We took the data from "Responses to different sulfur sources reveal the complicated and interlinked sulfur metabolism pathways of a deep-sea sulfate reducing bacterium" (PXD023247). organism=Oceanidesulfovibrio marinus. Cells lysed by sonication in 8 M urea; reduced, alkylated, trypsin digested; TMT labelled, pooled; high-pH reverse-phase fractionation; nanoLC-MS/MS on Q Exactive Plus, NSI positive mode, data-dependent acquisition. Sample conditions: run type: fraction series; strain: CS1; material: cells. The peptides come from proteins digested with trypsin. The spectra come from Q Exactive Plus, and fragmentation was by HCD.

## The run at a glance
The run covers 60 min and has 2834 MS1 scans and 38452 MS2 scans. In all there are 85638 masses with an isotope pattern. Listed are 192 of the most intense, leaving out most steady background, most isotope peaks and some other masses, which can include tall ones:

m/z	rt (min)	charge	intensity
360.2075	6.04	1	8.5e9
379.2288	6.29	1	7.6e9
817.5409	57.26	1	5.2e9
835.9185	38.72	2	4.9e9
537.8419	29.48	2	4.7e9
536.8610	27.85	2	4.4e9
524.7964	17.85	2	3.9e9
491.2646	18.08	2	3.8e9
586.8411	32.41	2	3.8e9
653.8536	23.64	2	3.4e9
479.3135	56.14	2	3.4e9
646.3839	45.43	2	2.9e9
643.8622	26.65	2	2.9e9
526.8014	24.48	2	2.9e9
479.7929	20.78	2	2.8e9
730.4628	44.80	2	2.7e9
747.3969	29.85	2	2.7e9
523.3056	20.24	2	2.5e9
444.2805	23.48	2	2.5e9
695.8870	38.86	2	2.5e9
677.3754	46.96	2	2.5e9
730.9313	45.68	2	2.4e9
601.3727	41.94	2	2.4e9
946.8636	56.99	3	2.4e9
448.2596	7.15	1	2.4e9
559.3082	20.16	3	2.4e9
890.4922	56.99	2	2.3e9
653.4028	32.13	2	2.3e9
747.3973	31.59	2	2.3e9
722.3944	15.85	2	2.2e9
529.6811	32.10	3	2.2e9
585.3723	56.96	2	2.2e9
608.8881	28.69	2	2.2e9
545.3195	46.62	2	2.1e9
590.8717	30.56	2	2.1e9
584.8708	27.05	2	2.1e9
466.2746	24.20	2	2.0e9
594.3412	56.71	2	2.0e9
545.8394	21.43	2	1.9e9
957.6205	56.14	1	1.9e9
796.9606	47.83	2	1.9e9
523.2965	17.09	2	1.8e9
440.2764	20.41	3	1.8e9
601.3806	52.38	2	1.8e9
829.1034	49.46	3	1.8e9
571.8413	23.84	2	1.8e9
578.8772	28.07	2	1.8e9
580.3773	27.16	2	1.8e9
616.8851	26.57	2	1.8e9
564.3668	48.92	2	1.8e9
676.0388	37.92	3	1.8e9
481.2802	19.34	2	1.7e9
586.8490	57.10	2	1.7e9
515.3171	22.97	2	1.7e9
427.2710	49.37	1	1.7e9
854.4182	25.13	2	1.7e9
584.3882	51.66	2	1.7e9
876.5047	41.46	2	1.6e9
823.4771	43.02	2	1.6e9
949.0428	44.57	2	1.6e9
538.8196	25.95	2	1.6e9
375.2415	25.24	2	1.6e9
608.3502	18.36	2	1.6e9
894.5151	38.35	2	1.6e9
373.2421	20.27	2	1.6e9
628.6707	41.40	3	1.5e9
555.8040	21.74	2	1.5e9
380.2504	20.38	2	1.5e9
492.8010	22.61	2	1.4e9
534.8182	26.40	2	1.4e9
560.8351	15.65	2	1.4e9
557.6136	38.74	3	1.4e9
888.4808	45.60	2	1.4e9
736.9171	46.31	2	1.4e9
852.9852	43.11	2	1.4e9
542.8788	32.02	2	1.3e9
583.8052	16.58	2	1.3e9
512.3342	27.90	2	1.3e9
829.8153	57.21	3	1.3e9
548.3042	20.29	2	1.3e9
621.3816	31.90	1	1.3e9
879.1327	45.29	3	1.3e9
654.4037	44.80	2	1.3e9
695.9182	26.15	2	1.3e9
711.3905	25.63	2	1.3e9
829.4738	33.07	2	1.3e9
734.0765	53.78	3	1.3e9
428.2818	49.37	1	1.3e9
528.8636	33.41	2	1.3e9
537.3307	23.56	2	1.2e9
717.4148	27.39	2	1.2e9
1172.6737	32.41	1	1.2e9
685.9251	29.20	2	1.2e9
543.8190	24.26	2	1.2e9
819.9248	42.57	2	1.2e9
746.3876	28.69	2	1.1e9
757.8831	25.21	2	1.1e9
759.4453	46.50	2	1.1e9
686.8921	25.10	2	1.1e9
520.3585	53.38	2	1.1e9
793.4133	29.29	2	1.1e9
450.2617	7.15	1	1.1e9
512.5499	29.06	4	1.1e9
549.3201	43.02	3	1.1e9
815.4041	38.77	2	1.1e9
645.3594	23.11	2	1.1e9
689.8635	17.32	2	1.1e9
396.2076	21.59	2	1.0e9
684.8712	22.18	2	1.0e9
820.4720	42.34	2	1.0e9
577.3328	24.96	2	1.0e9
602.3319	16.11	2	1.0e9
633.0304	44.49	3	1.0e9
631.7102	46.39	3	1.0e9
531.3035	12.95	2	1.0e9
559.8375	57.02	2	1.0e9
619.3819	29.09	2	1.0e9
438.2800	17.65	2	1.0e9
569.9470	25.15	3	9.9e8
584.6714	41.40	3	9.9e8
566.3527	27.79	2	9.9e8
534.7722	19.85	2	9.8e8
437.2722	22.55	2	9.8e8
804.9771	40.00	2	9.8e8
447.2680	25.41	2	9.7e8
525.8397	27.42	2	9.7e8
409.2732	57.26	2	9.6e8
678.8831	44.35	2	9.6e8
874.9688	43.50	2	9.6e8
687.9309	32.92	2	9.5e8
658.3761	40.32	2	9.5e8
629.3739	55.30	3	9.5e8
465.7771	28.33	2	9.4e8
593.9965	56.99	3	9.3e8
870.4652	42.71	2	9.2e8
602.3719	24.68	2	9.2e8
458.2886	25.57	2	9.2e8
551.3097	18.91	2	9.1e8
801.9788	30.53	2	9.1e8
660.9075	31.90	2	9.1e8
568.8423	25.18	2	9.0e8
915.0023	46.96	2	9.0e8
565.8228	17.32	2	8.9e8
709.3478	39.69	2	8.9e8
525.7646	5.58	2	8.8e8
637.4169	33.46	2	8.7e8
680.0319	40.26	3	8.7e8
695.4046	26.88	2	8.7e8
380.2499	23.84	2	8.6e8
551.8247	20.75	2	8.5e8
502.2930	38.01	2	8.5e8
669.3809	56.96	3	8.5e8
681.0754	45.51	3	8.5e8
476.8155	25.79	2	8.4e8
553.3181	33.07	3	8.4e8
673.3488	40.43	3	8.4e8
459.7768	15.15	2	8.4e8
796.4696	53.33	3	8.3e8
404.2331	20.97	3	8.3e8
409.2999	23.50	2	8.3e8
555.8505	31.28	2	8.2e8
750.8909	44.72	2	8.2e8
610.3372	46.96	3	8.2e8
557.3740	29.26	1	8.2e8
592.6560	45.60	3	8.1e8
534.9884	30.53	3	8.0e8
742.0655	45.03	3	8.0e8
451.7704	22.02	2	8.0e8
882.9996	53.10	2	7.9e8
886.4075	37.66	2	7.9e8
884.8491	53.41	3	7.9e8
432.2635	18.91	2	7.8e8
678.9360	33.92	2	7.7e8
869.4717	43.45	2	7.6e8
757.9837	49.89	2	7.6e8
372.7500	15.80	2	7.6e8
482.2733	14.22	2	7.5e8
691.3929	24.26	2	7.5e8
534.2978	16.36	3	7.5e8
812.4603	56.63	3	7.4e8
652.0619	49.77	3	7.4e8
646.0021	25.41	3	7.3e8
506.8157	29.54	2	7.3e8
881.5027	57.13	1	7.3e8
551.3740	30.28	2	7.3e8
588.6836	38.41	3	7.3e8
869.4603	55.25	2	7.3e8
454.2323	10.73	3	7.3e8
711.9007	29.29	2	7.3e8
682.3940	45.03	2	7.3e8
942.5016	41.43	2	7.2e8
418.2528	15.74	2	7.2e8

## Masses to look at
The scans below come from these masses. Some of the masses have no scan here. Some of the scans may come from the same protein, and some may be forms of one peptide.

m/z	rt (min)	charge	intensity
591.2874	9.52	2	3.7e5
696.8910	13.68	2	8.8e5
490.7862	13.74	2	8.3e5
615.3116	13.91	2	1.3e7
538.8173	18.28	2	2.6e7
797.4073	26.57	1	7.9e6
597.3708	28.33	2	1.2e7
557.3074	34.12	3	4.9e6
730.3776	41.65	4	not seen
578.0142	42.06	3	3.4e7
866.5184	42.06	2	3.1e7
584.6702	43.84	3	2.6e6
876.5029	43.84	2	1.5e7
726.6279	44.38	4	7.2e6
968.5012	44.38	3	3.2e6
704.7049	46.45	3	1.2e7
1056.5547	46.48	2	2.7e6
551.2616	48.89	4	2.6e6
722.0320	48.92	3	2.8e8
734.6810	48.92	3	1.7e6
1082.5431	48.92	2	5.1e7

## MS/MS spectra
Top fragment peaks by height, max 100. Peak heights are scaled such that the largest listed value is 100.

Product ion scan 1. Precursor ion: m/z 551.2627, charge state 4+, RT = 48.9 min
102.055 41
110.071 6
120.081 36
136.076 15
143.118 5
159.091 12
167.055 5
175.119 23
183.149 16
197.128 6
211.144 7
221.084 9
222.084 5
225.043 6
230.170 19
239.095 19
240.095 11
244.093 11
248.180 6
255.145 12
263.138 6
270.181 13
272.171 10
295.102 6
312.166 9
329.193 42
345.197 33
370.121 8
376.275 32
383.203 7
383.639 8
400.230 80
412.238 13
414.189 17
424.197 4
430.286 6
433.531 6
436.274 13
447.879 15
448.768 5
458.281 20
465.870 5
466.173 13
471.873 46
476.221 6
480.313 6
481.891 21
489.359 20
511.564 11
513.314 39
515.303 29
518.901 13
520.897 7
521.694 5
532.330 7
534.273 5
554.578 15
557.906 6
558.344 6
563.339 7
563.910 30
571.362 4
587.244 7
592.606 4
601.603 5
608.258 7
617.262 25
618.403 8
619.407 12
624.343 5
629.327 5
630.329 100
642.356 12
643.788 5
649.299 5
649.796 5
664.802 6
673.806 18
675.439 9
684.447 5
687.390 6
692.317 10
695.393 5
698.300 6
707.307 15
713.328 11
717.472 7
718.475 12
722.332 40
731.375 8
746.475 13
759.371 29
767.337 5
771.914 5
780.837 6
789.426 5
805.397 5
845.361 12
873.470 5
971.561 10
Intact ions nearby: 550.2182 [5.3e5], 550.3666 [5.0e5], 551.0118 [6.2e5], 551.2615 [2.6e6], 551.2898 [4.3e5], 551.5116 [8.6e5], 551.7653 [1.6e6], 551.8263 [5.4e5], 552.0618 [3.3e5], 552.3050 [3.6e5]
Annotation: y1 at 175.119, y2 at 272.171, y3 at 329.193, y4 at 400.230, y5 at 513.314, y6 at 642.356, y7 at 789.426, y10++ at 617.262, y11++ at 673.806, y12++ at 722.332, b1 at 345.197, b2 at 458.281, b3 at 515.303, b4 at 630.329, b5 at 759.371, y2-NH3 at 255.145, y3-NH3 at 312.166, y4-NH3 at 383.203, y6-H2O at 624.343, y10-H2O++ at 608.258, y11-H2O++ at 664.802, y12-H2O++ at 713.328, a2 at 430.286, a5 at 731.375, internal PL-CO at 183.149, internal PL at 211.144, imm(E) at 102.055, imm(F) at 120.081, imm(Y) at 136.076, intact tag at 230.170
Proposed peptide: [TMT6plex]-DLGDEPLYQDFELAGPR + a calcium ion in place of two protons (+37.947 Da) (site open)
Confidence: very likely

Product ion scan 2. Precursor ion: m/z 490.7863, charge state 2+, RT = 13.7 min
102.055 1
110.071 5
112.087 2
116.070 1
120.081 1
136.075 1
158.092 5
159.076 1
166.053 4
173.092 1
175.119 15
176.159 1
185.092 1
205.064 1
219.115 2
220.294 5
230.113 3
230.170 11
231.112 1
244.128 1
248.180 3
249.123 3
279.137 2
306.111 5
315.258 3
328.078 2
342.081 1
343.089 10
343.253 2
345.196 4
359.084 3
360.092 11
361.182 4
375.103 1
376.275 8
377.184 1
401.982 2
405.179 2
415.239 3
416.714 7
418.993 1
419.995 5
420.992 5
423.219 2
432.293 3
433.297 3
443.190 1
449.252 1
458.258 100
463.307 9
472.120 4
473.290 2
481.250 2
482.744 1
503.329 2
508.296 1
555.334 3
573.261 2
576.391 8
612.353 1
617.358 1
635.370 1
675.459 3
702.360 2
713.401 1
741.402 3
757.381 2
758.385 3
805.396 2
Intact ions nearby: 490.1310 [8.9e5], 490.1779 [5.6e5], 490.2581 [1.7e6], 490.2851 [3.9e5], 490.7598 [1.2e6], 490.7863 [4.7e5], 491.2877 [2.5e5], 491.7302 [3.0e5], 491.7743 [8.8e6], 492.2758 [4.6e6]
Annotation: y1 at 376.275, y2 at 463.307, y3 at 576.391, y4 at 675.459, b2 at 159.076, b3 at 306.111, b4 at 405.179, a4 at 377.184, intact tag at 230.170
Proposed peptide: TGM[Oxidation]VISK[TMT6plex]
Confidence: likely

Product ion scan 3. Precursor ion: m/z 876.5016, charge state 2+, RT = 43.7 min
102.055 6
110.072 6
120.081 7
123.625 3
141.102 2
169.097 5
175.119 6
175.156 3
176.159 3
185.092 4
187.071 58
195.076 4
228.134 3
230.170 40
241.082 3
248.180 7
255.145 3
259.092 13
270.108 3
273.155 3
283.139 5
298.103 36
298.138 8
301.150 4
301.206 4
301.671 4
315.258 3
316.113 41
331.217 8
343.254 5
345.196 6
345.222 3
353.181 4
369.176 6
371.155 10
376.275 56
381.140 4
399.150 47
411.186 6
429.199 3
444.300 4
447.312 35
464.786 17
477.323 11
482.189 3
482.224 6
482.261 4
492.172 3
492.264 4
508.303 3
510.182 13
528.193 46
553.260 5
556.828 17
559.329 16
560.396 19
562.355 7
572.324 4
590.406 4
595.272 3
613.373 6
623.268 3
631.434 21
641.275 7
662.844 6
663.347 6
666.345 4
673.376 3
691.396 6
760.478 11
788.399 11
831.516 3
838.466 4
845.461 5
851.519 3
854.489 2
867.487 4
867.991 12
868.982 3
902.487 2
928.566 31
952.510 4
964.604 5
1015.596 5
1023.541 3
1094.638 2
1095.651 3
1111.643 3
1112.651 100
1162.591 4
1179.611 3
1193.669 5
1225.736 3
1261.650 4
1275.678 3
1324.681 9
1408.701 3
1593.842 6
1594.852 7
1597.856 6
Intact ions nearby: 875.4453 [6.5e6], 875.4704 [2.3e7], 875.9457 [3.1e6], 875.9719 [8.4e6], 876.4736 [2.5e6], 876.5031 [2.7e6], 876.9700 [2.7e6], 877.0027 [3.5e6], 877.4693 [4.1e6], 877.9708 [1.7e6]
Annotation: y1 at 376.275, y2 at 477.323, y3 at 590.406, y5 at 851.519, y6 at 964.604, y8 at 1193.669, b1 at 331.217, b2 at 444.300, b3 at 559.329, b4 at 673.376, b5 at 788.399, b8 at 1162.591, b9 at 1275.678, precursor-H2O++ at 867.487, precursor-NH3++ at 867.991, imm(F) at 120.081, intact tag at 230.170
Proposed peptide: [TMT6plex]-TIDNDINFITK[TMT6plex]
Confidence: near certain

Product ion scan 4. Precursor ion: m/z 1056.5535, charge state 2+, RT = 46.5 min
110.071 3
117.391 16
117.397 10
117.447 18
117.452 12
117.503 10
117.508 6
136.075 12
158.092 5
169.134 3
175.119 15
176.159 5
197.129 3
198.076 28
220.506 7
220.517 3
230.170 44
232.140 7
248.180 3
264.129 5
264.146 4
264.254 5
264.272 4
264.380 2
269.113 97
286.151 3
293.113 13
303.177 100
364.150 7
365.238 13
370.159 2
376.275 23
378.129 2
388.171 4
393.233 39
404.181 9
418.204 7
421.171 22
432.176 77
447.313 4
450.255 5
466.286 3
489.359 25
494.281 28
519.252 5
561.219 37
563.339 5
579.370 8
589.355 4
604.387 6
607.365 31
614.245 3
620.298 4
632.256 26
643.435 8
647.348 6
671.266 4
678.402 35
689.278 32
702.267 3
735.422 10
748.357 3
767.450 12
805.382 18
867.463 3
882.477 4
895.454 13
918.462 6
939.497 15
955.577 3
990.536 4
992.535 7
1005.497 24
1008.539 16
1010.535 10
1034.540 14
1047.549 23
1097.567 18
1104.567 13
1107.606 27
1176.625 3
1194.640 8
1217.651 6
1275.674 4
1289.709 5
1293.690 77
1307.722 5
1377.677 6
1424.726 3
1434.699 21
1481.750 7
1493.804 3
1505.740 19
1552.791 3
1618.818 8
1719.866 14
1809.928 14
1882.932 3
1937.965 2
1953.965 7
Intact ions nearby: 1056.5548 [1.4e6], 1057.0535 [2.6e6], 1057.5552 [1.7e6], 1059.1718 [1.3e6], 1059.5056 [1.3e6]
Annotation: y1 at 175.119, y2 at 232.140, y3 at 303.177, y4 at 418.204, y5 at 519.252, y6 at 620.298, y7 at 748.357, y8 at 805.382, y9 at 918.462, y10 at 1005.497, y11 at 1104.567, y12 at 1217.651, y13 at 1377.677, y14 at 1434.699, y15 at 1505.740, y16 at 1618.818, y17 at 1719.866, b1 at 393.233, b2 at 494.281, b3 at 607.365, b4 at 678.402, b5 at 735.422, b6 at 895.454, b7 at 1008.539, b8 at 1107.606, b9 at 1194.640, b10 at 1307.722, b15 at 1809.928, y1-NH3 at 158.092, y3-NH3 at 286.151, b3-H2O at 589.355, b7-H2O at 990.536, b9-H2O at 1176.625, b10-H2O at 1289.709, a1 at 365.238, a2 at 466.286, a3 at 579.370, a6 at 867.463, precursor-H2O++ at 1047.549, imm(Y) at 136.075, intact tag at 230.170
Proposed peptide: [TMT6plex]-YTLAGC[Carbamidomethyl]LVSLGQTTDAGR
Confidence: near certain

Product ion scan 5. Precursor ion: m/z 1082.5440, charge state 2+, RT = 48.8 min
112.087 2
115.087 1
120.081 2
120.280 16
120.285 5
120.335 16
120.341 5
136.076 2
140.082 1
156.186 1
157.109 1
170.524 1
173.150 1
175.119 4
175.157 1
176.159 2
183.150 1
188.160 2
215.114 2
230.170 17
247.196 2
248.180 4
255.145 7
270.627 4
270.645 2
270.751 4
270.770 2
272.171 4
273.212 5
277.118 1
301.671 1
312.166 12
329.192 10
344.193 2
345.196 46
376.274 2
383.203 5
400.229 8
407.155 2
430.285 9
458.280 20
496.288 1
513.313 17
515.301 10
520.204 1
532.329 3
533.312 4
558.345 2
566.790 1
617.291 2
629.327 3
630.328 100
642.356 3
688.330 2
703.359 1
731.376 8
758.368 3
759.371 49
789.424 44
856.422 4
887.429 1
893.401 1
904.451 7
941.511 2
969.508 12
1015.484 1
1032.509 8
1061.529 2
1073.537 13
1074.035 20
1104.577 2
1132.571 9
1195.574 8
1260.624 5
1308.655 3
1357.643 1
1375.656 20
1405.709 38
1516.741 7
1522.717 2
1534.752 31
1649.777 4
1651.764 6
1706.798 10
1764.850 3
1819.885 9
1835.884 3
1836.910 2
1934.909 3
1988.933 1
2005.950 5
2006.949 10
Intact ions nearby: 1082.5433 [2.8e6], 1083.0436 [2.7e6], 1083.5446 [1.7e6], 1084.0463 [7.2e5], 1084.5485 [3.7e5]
Compared with scan 1, the neutral mass is about 37.95 Da lighter. Recurring here: scan 1's b5, y1, y2, y3, y4, y5, y6 and y7. Moved by the same mass, divided by the ion's charge: that scan's y12++ to 703.359.
Annotation: y1 at 175.119, y2 at 272.171, y3 at 329.192, y4 at 400.229, y5 at 513.313, y6 at 642.356, y7 at 789.424, y8 at 904.451, y9 at 1032.509, y10 at 1195.574, y11 at 1308.655, y12 at 1405.709, y12++ at 703.359, y13 at 1534.752, y14 at 1649.777, y15 at 1706.798, y16 at 1819.885, b1 at 345.196, b2 at 458.280, b3 at 515.301, b4 at 630.328, b5 at 759.371, b6 at 856.422, b7 at 969.508, b8 at 1132.571, b9 at 1260.624, b10 at 1375.656, b11 at 1522.717, b12 at 1651.764, b13 at 1764.850, b14 at 1835.884, y1-H2O at 157.109, y2-NH3 at 255.145, y3-NH3 at 312.166, y4-NH3 at 383.203, y5-NH3 at 496.288, y8-NH3 at 887.429, y9-NH3 at 1015.484, y13-H2O at 1516.741, b10-H2O at 1357.643, a2 at 430.285, a5 at 731.376, a7 at 941.511, a8 at 1104.577, precursor-H2O++ at 1073.537, precursor-NH3++ at 1074.035, internal FE at 277.118, internal YQD at 407.155, internal QDFE at 520.204, internal PLYQD at 617.291, imm(R-NH3) at 112.087, imm(F) at 120.081, imm(Y) at 136.076, intact tag at 230.170
Proposed peptide: [TMT6plex]-DLGDEPLYQDFELAGPR
Confidence: near certain

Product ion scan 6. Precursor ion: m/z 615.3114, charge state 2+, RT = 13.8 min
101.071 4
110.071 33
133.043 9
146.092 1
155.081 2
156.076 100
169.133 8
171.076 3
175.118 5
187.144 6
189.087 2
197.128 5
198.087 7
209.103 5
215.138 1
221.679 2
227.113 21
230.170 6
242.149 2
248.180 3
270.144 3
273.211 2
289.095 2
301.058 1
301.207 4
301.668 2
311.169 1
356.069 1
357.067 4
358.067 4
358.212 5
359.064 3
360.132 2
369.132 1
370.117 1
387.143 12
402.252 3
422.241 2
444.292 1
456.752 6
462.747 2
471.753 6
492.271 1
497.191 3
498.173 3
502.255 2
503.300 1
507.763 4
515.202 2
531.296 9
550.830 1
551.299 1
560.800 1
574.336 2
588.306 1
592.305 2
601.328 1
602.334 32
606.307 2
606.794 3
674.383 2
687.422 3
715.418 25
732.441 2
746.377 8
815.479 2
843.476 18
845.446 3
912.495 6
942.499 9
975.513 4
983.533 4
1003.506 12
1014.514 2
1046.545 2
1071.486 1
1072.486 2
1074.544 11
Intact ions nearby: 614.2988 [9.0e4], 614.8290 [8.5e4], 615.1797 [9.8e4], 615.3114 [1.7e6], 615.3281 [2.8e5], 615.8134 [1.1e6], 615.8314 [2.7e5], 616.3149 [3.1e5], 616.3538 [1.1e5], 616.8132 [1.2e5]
Annotation: y1 at 156.076, y2 at 227.113, y3 at 387.143, y4 at 515.202, b1 at 301.207, b2 at 402.252, b3 at 531.296, b4 at 602.334, b5 at 715.418, b6 at 843.476, b7 at 1003.506, b8 at 1074.544, y2-H2O at 209.103, y3-H2O at 369.132, y4-H2O at 497.191, y4-NH3 at 498.173, a1 at 273.211, a3 at 503.300, a4 at 574.336, a5 at 687.422, a6 at 815.479, a7 at 975.513, a8 at 1046.545, precursor-H2O++ at 606.307, precursor-NH3++ at 606.794, internal IQ at 242.149, internal QC[Carbamidomethyl] at 289.095, internal QC[Carbamidomethyl]A at 360.132, imm(Q) at 101.071, imm(H) at 110.071, imm(C(cam)) at 133.043, intact tag at 230.170
Proposed peptide: [TMT6plex]-ATEAIQC[Carbamidomethyl]AH
Confidence: near certain

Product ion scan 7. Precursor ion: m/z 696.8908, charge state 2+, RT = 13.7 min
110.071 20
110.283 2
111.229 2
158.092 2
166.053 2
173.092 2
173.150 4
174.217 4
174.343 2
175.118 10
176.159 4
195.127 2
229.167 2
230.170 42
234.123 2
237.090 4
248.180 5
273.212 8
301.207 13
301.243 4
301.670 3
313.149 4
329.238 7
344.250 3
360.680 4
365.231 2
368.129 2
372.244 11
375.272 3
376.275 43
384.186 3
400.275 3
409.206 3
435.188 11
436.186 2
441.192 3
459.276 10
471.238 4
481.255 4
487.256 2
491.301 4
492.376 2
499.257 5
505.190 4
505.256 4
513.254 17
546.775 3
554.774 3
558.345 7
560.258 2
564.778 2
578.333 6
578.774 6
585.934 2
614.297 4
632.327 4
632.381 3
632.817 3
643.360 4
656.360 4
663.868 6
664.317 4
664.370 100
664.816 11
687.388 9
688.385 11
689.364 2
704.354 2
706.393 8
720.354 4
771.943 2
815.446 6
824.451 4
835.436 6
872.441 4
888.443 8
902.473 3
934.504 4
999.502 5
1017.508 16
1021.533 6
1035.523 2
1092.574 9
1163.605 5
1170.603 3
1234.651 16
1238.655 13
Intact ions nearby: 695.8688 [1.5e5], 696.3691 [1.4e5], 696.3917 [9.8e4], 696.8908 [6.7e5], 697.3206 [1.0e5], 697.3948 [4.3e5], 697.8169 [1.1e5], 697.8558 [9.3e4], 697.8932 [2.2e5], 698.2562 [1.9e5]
Annotation: y1 at 376.275, y2 at 491.301, y3 at 578.333, y4 at 706.393, y5 at 835.436, y6 at 934.504, y7 at 1021.533, y8 at 1092.574, b1 at 301.207, b2 at 372.244, b3 at 459.276, b4 at 558.345, b5 at 687.388, b6 at 815.446, b7 at 902.473, b8 at 1017.508, y4-H2O at 688.385, y4-NH3 at 689.364, b8-H2O at 999.502, a1 at 273.212, a2 at 344.250, intact tag at 230.170
Proposed peptide: [TMT6plex]-AASVEQSDK[TMT6plex]
Confidence: near certain

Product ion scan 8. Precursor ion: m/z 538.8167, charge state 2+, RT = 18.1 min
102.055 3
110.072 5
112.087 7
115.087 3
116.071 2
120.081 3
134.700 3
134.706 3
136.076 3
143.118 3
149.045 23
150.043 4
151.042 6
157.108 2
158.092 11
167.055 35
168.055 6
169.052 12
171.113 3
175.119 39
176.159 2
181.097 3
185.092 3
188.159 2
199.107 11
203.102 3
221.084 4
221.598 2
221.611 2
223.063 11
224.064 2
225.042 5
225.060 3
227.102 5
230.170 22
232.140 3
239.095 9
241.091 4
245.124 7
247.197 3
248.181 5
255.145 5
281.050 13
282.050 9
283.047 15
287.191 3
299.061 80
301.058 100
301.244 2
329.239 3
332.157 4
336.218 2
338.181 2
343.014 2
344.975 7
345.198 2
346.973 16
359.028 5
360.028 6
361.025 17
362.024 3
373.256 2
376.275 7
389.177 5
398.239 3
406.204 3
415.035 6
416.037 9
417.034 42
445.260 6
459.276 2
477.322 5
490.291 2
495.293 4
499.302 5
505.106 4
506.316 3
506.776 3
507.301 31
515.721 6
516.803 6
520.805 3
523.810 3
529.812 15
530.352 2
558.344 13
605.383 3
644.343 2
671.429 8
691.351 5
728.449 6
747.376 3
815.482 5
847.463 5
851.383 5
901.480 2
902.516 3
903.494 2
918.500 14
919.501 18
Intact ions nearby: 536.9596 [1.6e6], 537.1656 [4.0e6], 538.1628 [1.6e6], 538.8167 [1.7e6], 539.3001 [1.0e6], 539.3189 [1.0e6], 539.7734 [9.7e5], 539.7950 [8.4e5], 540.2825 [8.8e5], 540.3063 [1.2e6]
Annotation: y1 at 175.119, y4 at 406.204, b1 at 287.191, b3 at 445.260, b4 at 558.344, b5 at 671.429, b6 at 728.449, b7 at 815.482, b8 at 902.516, y1-H2O at 157.108, y1-NH3 at 158.092, y2-NH3 at 245.124, y3-NH3 at 332.157, y4-NH3 at 389.177, a4 at 530.352, precursor-H2O++ at 529.812, imm(R-NH3) at 112.087, intact tag at 230.170
Proposed peptide: [TMT6plex]-GGTILGSSR
Confidence: very likely

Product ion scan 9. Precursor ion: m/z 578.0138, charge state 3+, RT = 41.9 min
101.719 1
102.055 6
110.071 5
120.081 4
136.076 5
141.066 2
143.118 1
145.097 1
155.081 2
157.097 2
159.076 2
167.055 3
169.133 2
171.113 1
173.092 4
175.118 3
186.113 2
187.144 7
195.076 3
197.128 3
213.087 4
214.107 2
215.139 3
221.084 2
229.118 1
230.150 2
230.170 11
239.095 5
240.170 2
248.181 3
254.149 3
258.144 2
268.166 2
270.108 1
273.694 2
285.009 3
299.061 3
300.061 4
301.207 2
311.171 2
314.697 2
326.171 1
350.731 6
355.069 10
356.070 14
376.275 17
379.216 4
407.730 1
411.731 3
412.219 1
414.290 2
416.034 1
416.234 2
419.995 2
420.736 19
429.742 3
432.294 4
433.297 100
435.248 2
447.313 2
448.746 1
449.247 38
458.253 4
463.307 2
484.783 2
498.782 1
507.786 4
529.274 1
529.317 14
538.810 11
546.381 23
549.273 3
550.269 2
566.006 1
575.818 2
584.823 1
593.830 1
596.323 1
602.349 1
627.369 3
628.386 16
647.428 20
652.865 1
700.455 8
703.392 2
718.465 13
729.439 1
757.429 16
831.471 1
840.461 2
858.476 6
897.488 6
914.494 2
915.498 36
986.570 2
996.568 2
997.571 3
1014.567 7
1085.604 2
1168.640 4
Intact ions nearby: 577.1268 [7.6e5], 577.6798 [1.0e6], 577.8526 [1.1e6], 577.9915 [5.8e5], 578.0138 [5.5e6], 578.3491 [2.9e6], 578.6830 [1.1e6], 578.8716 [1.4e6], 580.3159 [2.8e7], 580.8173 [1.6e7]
Annotation: y1 at 376.275, y2 at 433.297, y3 at 546.381, y3++ at 273.694, y4 at 647.428, y5 at 718.465, b1 at 301.207, b2 at 414.290, b3 at 529.317, b4 at 628.386, b5 at 757.429, b6 at 858.476, b7 at 915.498, b8 at 1014.567, b9 at 1085.604, y5-H2O at 700.455, y5-H2O++ at 350.731, b6-H2O at 840.461, b7-H2O at 897.488, b10-H2O at 1168.640, a8 at 986.570, internal TG-H2O at 141.066, internal VA-CO at 143.118, internal AT-CO at 145.097, internal AT-H2O at 155.081, internal GV at 157.097, internal TG at 159.076, internal VA at 171.113, internal AT at 173.092, internal TL-CO at 187.144, internal TL-H2O at 197.128, internal TL at 215.139, internal LD at 229.118, internal TGV at 258.144, imm(E) at 102.055, intact tag at 230.170
Proposed peptide: [TMT6plex]-ALDVETGVATLGK[TMT6plex]
Confidence: near certain

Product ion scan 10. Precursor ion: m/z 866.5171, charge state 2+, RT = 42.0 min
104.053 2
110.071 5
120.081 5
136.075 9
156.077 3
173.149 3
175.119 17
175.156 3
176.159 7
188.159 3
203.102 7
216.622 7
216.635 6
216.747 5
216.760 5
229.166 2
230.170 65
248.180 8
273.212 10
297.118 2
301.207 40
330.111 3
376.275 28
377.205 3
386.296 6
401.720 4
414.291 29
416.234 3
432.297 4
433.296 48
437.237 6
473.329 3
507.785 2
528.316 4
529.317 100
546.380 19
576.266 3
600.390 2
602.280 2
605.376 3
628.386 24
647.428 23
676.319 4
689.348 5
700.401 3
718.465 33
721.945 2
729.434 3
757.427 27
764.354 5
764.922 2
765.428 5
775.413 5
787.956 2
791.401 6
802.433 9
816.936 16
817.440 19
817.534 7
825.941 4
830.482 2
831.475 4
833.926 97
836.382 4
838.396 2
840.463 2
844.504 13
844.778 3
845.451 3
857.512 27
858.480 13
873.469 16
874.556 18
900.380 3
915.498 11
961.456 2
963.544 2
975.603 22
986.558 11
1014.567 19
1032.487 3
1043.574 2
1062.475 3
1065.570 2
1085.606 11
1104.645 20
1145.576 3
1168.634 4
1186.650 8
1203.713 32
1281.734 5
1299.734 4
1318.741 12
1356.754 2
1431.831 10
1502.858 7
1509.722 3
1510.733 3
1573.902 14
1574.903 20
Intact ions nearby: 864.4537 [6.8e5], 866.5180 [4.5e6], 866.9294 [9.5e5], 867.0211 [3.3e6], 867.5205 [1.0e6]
The same neutral mass as scan 9, at another charge and at about the same time. Recurring here: scan 9's b7, b8, b9, y1, y2, y3, y4 and y5.
Annotation: y1 at 376.275, y2 at 433.296, y3 at 546.380, y4 at 647.428, y5 at 718.465, y6 at 817.534, y7 at 874.556, y8 at 975.603, y9 at 1104.645, y10 at 1203.713, y11 at 1318.741, y12 at 1431.831, b1 at 301.207, b2 at 414.291, b3 at 529.317, b4 at 628.386, b5 at 757.427, b6 at 858.480, b7 at 915.498, b8 at 1014.567, b9 at 1085.606, b10 at 1186.650, b11 at 1299.734, b12 at 1356.754, b6-H2O at 840.463, b10-H2O at 1168.634, b11-H2O at 1281.734, a1 at 273.212, a2 at 386.296, a4 at 600.390, a5 at 729.434, a6 at 830.482, precursor-H2O++ at 857.512, intact tag at 230.170
Proposed peptide: [TMT6plex]-ALDVETGVATLGK[TMT6plex]
Confidence: near certain

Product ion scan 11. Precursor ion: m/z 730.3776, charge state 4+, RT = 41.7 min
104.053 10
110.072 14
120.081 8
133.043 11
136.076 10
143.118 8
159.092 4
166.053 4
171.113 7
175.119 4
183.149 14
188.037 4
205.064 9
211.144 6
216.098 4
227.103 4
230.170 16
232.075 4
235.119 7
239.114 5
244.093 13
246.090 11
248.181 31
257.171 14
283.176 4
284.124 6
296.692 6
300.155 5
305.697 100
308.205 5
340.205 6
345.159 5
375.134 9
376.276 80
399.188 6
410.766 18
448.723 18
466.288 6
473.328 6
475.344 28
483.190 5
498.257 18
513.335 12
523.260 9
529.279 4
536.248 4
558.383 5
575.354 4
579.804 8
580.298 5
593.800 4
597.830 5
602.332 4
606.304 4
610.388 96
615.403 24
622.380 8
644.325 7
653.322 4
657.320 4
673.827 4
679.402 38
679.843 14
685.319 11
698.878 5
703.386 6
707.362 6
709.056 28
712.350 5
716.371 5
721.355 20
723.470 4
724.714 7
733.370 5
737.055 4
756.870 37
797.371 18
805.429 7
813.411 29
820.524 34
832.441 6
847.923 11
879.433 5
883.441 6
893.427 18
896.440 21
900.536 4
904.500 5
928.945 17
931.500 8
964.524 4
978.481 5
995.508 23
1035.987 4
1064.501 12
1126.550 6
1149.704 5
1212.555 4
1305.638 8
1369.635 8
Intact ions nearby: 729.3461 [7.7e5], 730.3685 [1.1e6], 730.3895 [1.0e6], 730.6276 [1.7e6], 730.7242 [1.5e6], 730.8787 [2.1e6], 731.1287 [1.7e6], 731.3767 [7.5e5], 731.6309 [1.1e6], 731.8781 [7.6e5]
Annotation: y1 at 376.276, y2 at 475.344, y3 at 622.380, y4 at 679.402, y4++ at 340.205, b4 at 602.332, b9++ at 606.304, b11++ at 721.355, b12++ at 756.870, b13++ at 813.411, b14++ at 893.427, b15++ at 928.945, b16++ at 978.481, y3-CH4SO at 558.383, y4-CH4SO at 615.403, y4-CH4SO++ at 308.205, b11-H2O++ at 712.350, internal AIC[Carbamidomethyl] at 345.159, imm(M) at 104.053, imm(H) at 110.072, imm(C(cam)) at 133.043, intact tag at 230.170
Proposed peptide: [TMT6plex]-ATEAIQC[Carbamidomethyl]AHTEAIC[Carbamidomethyl]AVNGIGM[Oxidation]VK[TMT6plex]
Confidence: near certain
Apparently also in the isolation window: [TMT6plex]-M[Oxidation]SAFDVVMNEPIPHK[TMT6plex] [z=3] - y2 at 513.335, y3 at 610.388, y4 at 723.470, b5 at 797.371, y5 at 820.524, b6 at 896.440, b7 at 995.508, b8 at 1126.550, b10 at 1369.635

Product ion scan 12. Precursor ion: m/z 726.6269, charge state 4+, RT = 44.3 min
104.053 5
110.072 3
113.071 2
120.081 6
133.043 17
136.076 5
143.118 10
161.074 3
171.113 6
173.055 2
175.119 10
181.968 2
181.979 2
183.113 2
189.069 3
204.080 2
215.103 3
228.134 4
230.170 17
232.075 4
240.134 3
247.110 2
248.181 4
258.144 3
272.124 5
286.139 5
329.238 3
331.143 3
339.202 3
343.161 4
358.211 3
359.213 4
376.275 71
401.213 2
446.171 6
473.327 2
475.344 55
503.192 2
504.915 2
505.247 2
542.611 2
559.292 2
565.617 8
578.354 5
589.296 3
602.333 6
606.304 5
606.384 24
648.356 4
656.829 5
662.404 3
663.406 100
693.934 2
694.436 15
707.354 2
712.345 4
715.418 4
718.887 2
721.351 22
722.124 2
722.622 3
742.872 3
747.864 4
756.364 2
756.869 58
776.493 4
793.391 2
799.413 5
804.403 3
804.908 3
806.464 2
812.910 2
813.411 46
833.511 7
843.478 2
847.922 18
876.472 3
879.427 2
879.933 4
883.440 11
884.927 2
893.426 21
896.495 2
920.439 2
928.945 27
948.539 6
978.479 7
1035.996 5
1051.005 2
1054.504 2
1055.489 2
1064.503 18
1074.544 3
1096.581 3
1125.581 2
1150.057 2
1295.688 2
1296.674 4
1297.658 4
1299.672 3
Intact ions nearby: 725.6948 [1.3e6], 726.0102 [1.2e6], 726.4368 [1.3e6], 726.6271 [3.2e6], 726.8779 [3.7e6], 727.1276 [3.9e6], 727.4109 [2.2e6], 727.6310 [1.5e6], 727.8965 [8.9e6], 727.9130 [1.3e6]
Relative to scan 11, the neutral mass is about 15.00 Da lighter. The peaks in common include scan 11's b11++, b12++, b13++, b14++, b15++, b16++, y1 and y2.
Annotation: y1 at 376.275, y2 at 475.344, y3 at 606.384, y4 at 663.406, y5 at 776.493, y6 at 833.511, y7 at 948.539, b4 at 602.333, b5 at 715.418, b6 at 843.478, b8 at 1074.544, b9++ at 606.304, b10++ at 656.829, b11++ at 721.351, b12++ at 756.869, b13++ at 813.411, b14++ at 893.426, b15++ at 928.945, b16++ at 978.479, b17++ at 1035.996, b18++ at 1064.503, b11-H2O++ at 712.345, b12-H2O++ at 747.864, b13-H2O++ at 804.403, b15-NH3++ at 920.439, b18-H2O++ at 1055.489, precursor-H2O++++ at 722.124, internal AV-CO at 143.118, internal GM-CO at 161.074, internal AV at 171.113, internal N[Deamidated]G at 173.055, internal GM at 189.069, internal C[Carbamidomethyl]A-CO at 204.080, internal VN[Deamidated] at 215.103, internal GIG at 228.134, internal C[Carbamidomethyl]A at 232.075, internal VN[Deamidated]G at 272.124, internal AVN[Deamidated] at 286.139, internal C[Carbamidomethyl]AV at 331.143, internal AVN[Deamidated]G at 343.161, internal C[Carbamidomethyl]AVN[Deamidated] at 446.171, imm(M) at 104.053, imm(H) at 110.072, imm(C(cam)) at 133.043, intact tag at 230.170, b13-H2O++ iso1 at 804.908
Proposed peptide: [TMT6plex]-ATEAIQC[Carbamidomethyl]AHTEAIC[Carbamidomethyl]AVN[Deamidated]GIGMVK[TMT6plex]
Confidence: near certain

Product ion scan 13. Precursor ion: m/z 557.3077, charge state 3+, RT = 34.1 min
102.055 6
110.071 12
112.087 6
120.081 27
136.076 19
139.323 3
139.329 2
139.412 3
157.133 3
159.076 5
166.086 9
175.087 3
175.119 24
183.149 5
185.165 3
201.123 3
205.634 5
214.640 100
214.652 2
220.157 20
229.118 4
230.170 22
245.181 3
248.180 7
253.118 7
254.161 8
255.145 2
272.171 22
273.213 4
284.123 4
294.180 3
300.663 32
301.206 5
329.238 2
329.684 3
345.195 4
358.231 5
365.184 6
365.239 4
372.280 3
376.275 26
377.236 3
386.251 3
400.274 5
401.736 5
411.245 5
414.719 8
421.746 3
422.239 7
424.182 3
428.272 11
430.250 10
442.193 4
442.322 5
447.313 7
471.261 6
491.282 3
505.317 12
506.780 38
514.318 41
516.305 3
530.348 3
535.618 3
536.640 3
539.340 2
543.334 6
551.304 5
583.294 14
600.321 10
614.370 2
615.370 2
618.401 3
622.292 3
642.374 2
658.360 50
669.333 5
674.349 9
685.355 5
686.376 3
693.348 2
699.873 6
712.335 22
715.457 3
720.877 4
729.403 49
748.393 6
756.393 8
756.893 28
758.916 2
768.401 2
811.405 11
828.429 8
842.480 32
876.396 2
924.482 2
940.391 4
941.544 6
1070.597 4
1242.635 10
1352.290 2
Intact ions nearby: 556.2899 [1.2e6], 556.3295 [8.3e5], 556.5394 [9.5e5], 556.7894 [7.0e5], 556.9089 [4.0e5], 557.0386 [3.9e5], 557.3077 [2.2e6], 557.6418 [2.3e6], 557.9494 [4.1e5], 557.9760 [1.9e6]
Annotation: y1 at 175.119, y2 at 272.171, y3 at 428.272, y3++ at 214.640, y5 at 600.321, y5++ at 300.663, y6++ at 365.184, y7 at 828.429, y7++ at 414.719, y8++ at 471.261, y9++ at 506.780, y12++ at 685.355, b1 at 301.206, b2 at 430.250, b3 at 543.334, b4 at 658.360, b5 at 729.403, b6 at 842.480, b7 at 941.544, b8 at 1070.597, b10 at 1242.635, b11++ at 699.873, b12++ at 748.393, y2-H2O at 254.161, y2-NH3 at 255.145, y3-NH3 at 411.245, y5-NH3 at 583.294, y6-NH3 at 712.335, y7-NH3 at 811.405, y8-NH3 at 924.482, a1 at 273.213, precursor-H2O+++ at 551.304, internal LD-CO at 201.123, internal LD at 229.118, imm(E) at 102.055, imm(R-NH3) at 112.087, intact tag at 230.170
Proposed peptide: [TMT6plex]-AELDALVEGDRPR
Confidence: near certain

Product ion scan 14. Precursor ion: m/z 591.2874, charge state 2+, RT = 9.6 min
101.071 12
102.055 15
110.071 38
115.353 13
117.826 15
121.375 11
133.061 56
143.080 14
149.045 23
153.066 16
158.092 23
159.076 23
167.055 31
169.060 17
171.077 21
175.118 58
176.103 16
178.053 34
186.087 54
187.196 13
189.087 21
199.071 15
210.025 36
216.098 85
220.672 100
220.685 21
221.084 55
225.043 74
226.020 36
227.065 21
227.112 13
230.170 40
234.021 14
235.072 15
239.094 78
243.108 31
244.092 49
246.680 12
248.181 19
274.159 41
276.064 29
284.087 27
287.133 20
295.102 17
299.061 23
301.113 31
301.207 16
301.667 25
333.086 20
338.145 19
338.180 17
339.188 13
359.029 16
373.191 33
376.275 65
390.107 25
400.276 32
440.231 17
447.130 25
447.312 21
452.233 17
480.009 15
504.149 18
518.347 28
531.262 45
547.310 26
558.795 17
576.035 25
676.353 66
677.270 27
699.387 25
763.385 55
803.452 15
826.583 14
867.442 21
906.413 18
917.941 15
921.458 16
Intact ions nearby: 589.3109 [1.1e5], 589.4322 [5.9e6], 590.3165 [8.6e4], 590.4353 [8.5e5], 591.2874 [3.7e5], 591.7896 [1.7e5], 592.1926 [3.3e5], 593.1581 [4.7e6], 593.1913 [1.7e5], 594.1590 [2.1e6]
Annotation: y1 at 133.061, b1 at 301.207, b2 at 400.276, b3 at 547.310, b4 at 676.353, b5 at 763.385, b7 at 921.458, y2-H2O at 243.108, y2-NH3 at 244.092, y3-NH3 at 301.113, b5-CH4SO at 699.387, imm(Q) at 101.071, imm(E) at 102.055, intact tag at 230.170
Proposed peptide: [TMT6plex]-AVM[Oxidation]ESTGQN
Confidence: near certain

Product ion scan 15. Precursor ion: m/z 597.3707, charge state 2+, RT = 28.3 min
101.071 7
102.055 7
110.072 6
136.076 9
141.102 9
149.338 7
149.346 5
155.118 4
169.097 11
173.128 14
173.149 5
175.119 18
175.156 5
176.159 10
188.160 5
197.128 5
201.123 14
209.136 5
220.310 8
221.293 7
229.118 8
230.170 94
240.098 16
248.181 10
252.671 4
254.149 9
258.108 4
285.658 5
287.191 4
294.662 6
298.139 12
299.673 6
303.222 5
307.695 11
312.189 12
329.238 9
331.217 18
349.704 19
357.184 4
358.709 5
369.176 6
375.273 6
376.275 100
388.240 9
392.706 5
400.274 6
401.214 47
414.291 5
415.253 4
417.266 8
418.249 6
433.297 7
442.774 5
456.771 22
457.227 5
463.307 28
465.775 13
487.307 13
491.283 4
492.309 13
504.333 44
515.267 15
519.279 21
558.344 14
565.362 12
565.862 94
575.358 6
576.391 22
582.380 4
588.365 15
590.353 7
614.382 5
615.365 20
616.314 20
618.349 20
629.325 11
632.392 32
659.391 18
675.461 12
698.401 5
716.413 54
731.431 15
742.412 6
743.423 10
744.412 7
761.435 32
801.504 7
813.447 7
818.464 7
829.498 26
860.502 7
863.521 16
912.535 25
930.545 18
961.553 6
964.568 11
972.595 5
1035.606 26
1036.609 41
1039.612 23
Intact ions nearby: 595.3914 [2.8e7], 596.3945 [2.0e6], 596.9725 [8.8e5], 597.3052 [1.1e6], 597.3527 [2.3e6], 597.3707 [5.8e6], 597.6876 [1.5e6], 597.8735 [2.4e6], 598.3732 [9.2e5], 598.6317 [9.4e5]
Annotation: y1 at 376.275, y2 at 463.307, y3 at 576.391, y4 at 675.461, y6 at 863.521, b1 at 331.217, b2 at 388.240, b3 at 519.279, b4 at 618.349, b5 at 731.431, b6 at 818.464, a1 at 303.222, a3 at 491.283, a4 at 590.353, precursor-H2O++ at 588.365, intact tag at 230.170
Proposed peptide: [TMT6plex]-TGMVISK[TMT6plex]
Confidence: near certain

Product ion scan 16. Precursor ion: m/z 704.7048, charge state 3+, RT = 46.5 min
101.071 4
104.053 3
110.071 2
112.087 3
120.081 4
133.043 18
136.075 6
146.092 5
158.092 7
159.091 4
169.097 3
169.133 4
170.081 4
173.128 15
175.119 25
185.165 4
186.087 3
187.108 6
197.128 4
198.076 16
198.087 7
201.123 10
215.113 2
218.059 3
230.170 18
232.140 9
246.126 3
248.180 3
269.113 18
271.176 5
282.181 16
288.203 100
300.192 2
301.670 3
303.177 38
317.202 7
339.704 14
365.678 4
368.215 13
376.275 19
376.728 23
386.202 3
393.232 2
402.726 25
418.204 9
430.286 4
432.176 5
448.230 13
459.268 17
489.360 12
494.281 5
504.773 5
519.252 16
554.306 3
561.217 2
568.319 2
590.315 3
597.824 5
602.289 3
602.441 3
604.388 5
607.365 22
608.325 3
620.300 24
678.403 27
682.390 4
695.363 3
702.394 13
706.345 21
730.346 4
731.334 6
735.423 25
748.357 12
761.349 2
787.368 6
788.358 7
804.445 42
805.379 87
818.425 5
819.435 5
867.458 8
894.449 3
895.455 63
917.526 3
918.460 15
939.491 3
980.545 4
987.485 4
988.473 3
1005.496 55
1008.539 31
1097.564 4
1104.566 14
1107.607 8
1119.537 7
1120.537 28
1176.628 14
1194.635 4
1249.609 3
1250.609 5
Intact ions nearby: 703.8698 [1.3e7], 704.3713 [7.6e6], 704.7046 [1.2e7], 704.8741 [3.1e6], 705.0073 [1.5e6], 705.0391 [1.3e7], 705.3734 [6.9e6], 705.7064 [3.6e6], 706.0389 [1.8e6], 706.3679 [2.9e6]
The same neutral mass as scan 4, in a different charge state and at about the same time. The peaks in common include scan 4's y4, y5, y6, y7, y8, y9, y10 and y11.
Annotation: y1 at 175.119, y2 at 232.140, y3 at 303.177, y4 at 418.204, y5 at 519.252, y6 at 620.300, y7 at 748.357, y8 at 805.379, y9 at 918.460, y10 at 1005.496, y11 at 1104.566, b1 at 393.232, b2 at 494.281, b3 at 607.365, b4 at 678.403, b5 at 735.423, b6 at 895.455, b7 at 1008.539, b8 at 1107.607, b9 at 1194.635, y1-NH3 at 158.092, y2-NH3 at 215.113, y6-H2O at 602.289, y7-H2O at 730.346, y7-NH3 at 731.334, y7-H2O++ at 365.678, y8-H2O at 787.368, y8-NH3 at 788.358, y10-H2O at 987.485, y10-NH3 at 988.473, b9-H2O at 1176.628, a6 at 867.458, a7 at 980.545, internal VS-H2O at 169.097, internal SL-CO at 173.128, internal GQ at 186.087, internal VS at 187.108, internal SL at 201.123, internal GC[Carbamidomethyl] at 218.059, internal LVS-H2O at 282.181, internal LVS at 300.192, internal SLGQ at 386.202, imm(Q) at 101.071, imm(R-NH3) at 112.087, imm(C(cam)) at 133.043, imm(Y) at 136.075, intact tag at 230.170
Proposed peptide: [TMT6plex]-YTLAGC[Carbamidomethyl]LVSLGQTTDAGR
Confidence: near certain
Apparently also in the isolation window: [TMT6plex]-SIC[Carbamidomethyl]DLWDLR [z=2] - y2 at 288.203, b2 at 430.286, b3 at 590.315, y5 at 702.394, b5 at 818.425, b7 at 1119.537

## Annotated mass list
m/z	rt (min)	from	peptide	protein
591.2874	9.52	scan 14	[TMT6plex]-AVM[Oxidation]ESTGQN	ATP-dependent 6-phosphofructokinase (A0A6P1ZFX2)
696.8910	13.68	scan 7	[TMT6plex]-AASVEQSDK[TMT6plex]	Tetratricopeptide repeat protein (A0A6P1Z9R1)
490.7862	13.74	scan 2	TGM[Oxidation]VISK[TMT6plex] (uncertain)	ATP-dependent 6-phosphofructokinase (A0A6P1ZFX2), if the peptide is right
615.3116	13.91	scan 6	[TMT6plex]-ATEAIQC[Carbamidomethyl]AH	ATP-dependent 6-phosphofructokinase (A0A6P1ZFX2)
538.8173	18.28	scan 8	[TMT6plex]-GGTILGSSR	ATP-dependent 6-phosphofructokinase (A0A6P1ZFX2)
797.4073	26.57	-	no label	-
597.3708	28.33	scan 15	[TMT6plex]-TGMVISK[TMT6plex]	ATP-dependent 6-phosphofructokinase (A0A6P1ZFX2)
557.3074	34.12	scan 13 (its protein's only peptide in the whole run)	[TMT6plex]-AELDALVEGDRPR	Oxidoreductase (A0ABX6NFN0) (rests on one peptide)
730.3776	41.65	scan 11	[TMT6plex]-ATEAIQC[Carbamidomethyl]AHTEAIC[Carbamidomethyl]AVNGIGM[Oxidation]VK[TMT6plex]	ATP-dependent 6-phosphofructokinase (A0A6P1ZFX2)
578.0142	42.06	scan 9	[TMT6plex]-ALDVETGVATLGK[TMT6plex]	ATP-dependent 6-phosphofructokinase (A0A6P1ZFX2)
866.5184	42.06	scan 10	[TMT6plex]-ALDVETGVATLGK[TMT6plex]	ATP-dependent 6-phosphofructokinase (A0A6P1ZFX2)
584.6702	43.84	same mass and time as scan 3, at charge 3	[TMT6plex]-TIDNDINFITK[TMT6plex]	ATP-dependent 6-phosphofructokinase (A0A6P1ZFX2)
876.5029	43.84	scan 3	[TMT6plex]-TIDNDINFITK[TMT6plex]	ATP-dependent 6-phosphofructokinase (A0A6P1ZFX2)
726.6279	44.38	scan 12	[TMT6plex]-ATEAIQC[Carbamidomethyl]AHTEAIC[Carbamidomethyl]AVN[Deamidated]GIGMVK[TMT6plex]	ATP-dependent 6-phosphofructokinase (A0A6P1ZFX2)
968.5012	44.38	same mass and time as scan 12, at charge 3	[TMT6plex]-ATEAIQC[Carbamidomethyl]AHTEAIC[Carbamidomethyl]AVN[Deamidated]GIGMVK[TMT6plex]	ATP-dependent 6-phosphofructokinase (A0A6P1ZFX2)
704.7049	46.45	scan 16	[TMT6plex]-YTLAGC[Carbamidomethyl]LVSLGQTTDAGR	Tetratricopeptide repeat protein (A0A6P1Z9R1)
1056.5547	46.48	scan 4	[TMT6plex]-YTLAGC[Carbamidomethyl]LVSLGQTTDAGR	Tetratricopeptide repeat protein (A0A6P1Z9R1)
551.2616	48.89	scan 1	[TMT6plex]-DLGDEPLYQDFELAGPR with a calcium ion in place of two protons (+37.947 Da); the site is not settled	ATP-dependent 6-phosphofructokinase (A0A6P1ZFX2)
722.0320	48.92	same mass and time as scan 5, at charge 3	[TMT6plex]-DLGDEPLYQDFELAGPR	ATP-dependent 6-phosphofructokinase (A0A6P1ZFX2)
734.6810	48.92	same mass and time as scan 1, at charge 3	[TMT6plex]-DLGDEPLYQDFELAGPR, carrying a calcium ion in place of two protons (+37.947 Da) at an undetermined site	ATP-dependent 6-phosphofructokinase (A0A6P1ZFX2)
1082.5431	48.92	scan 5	[TMT6plex]-DLGDEPLYQDFELAGPR	ATP-dependent 6-phosphofructokinase (A0A6P1ZFX2)

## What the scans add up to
- Scans 1, 3, 5, 6, 8, 9, 10, 11, 12, 14 and 15: 8 peptides of ATP-dependent 6-phosphofructokinase (DQK91_12980, A0A6P1ZFX2). These scans cover residues 9-21, 51-67, 144-152, 206-216, 227-249, 390-396 and 425-433 of its 450 residues. Scan 2 may belong here too.
- Scans 4, 7 and 16: 2 peptides of Tetratricopeptide repeat protein (DQK91_21570, A0A6P1Z9R1). These scans cover residues 67-75 and 146-163 of its 188 residues.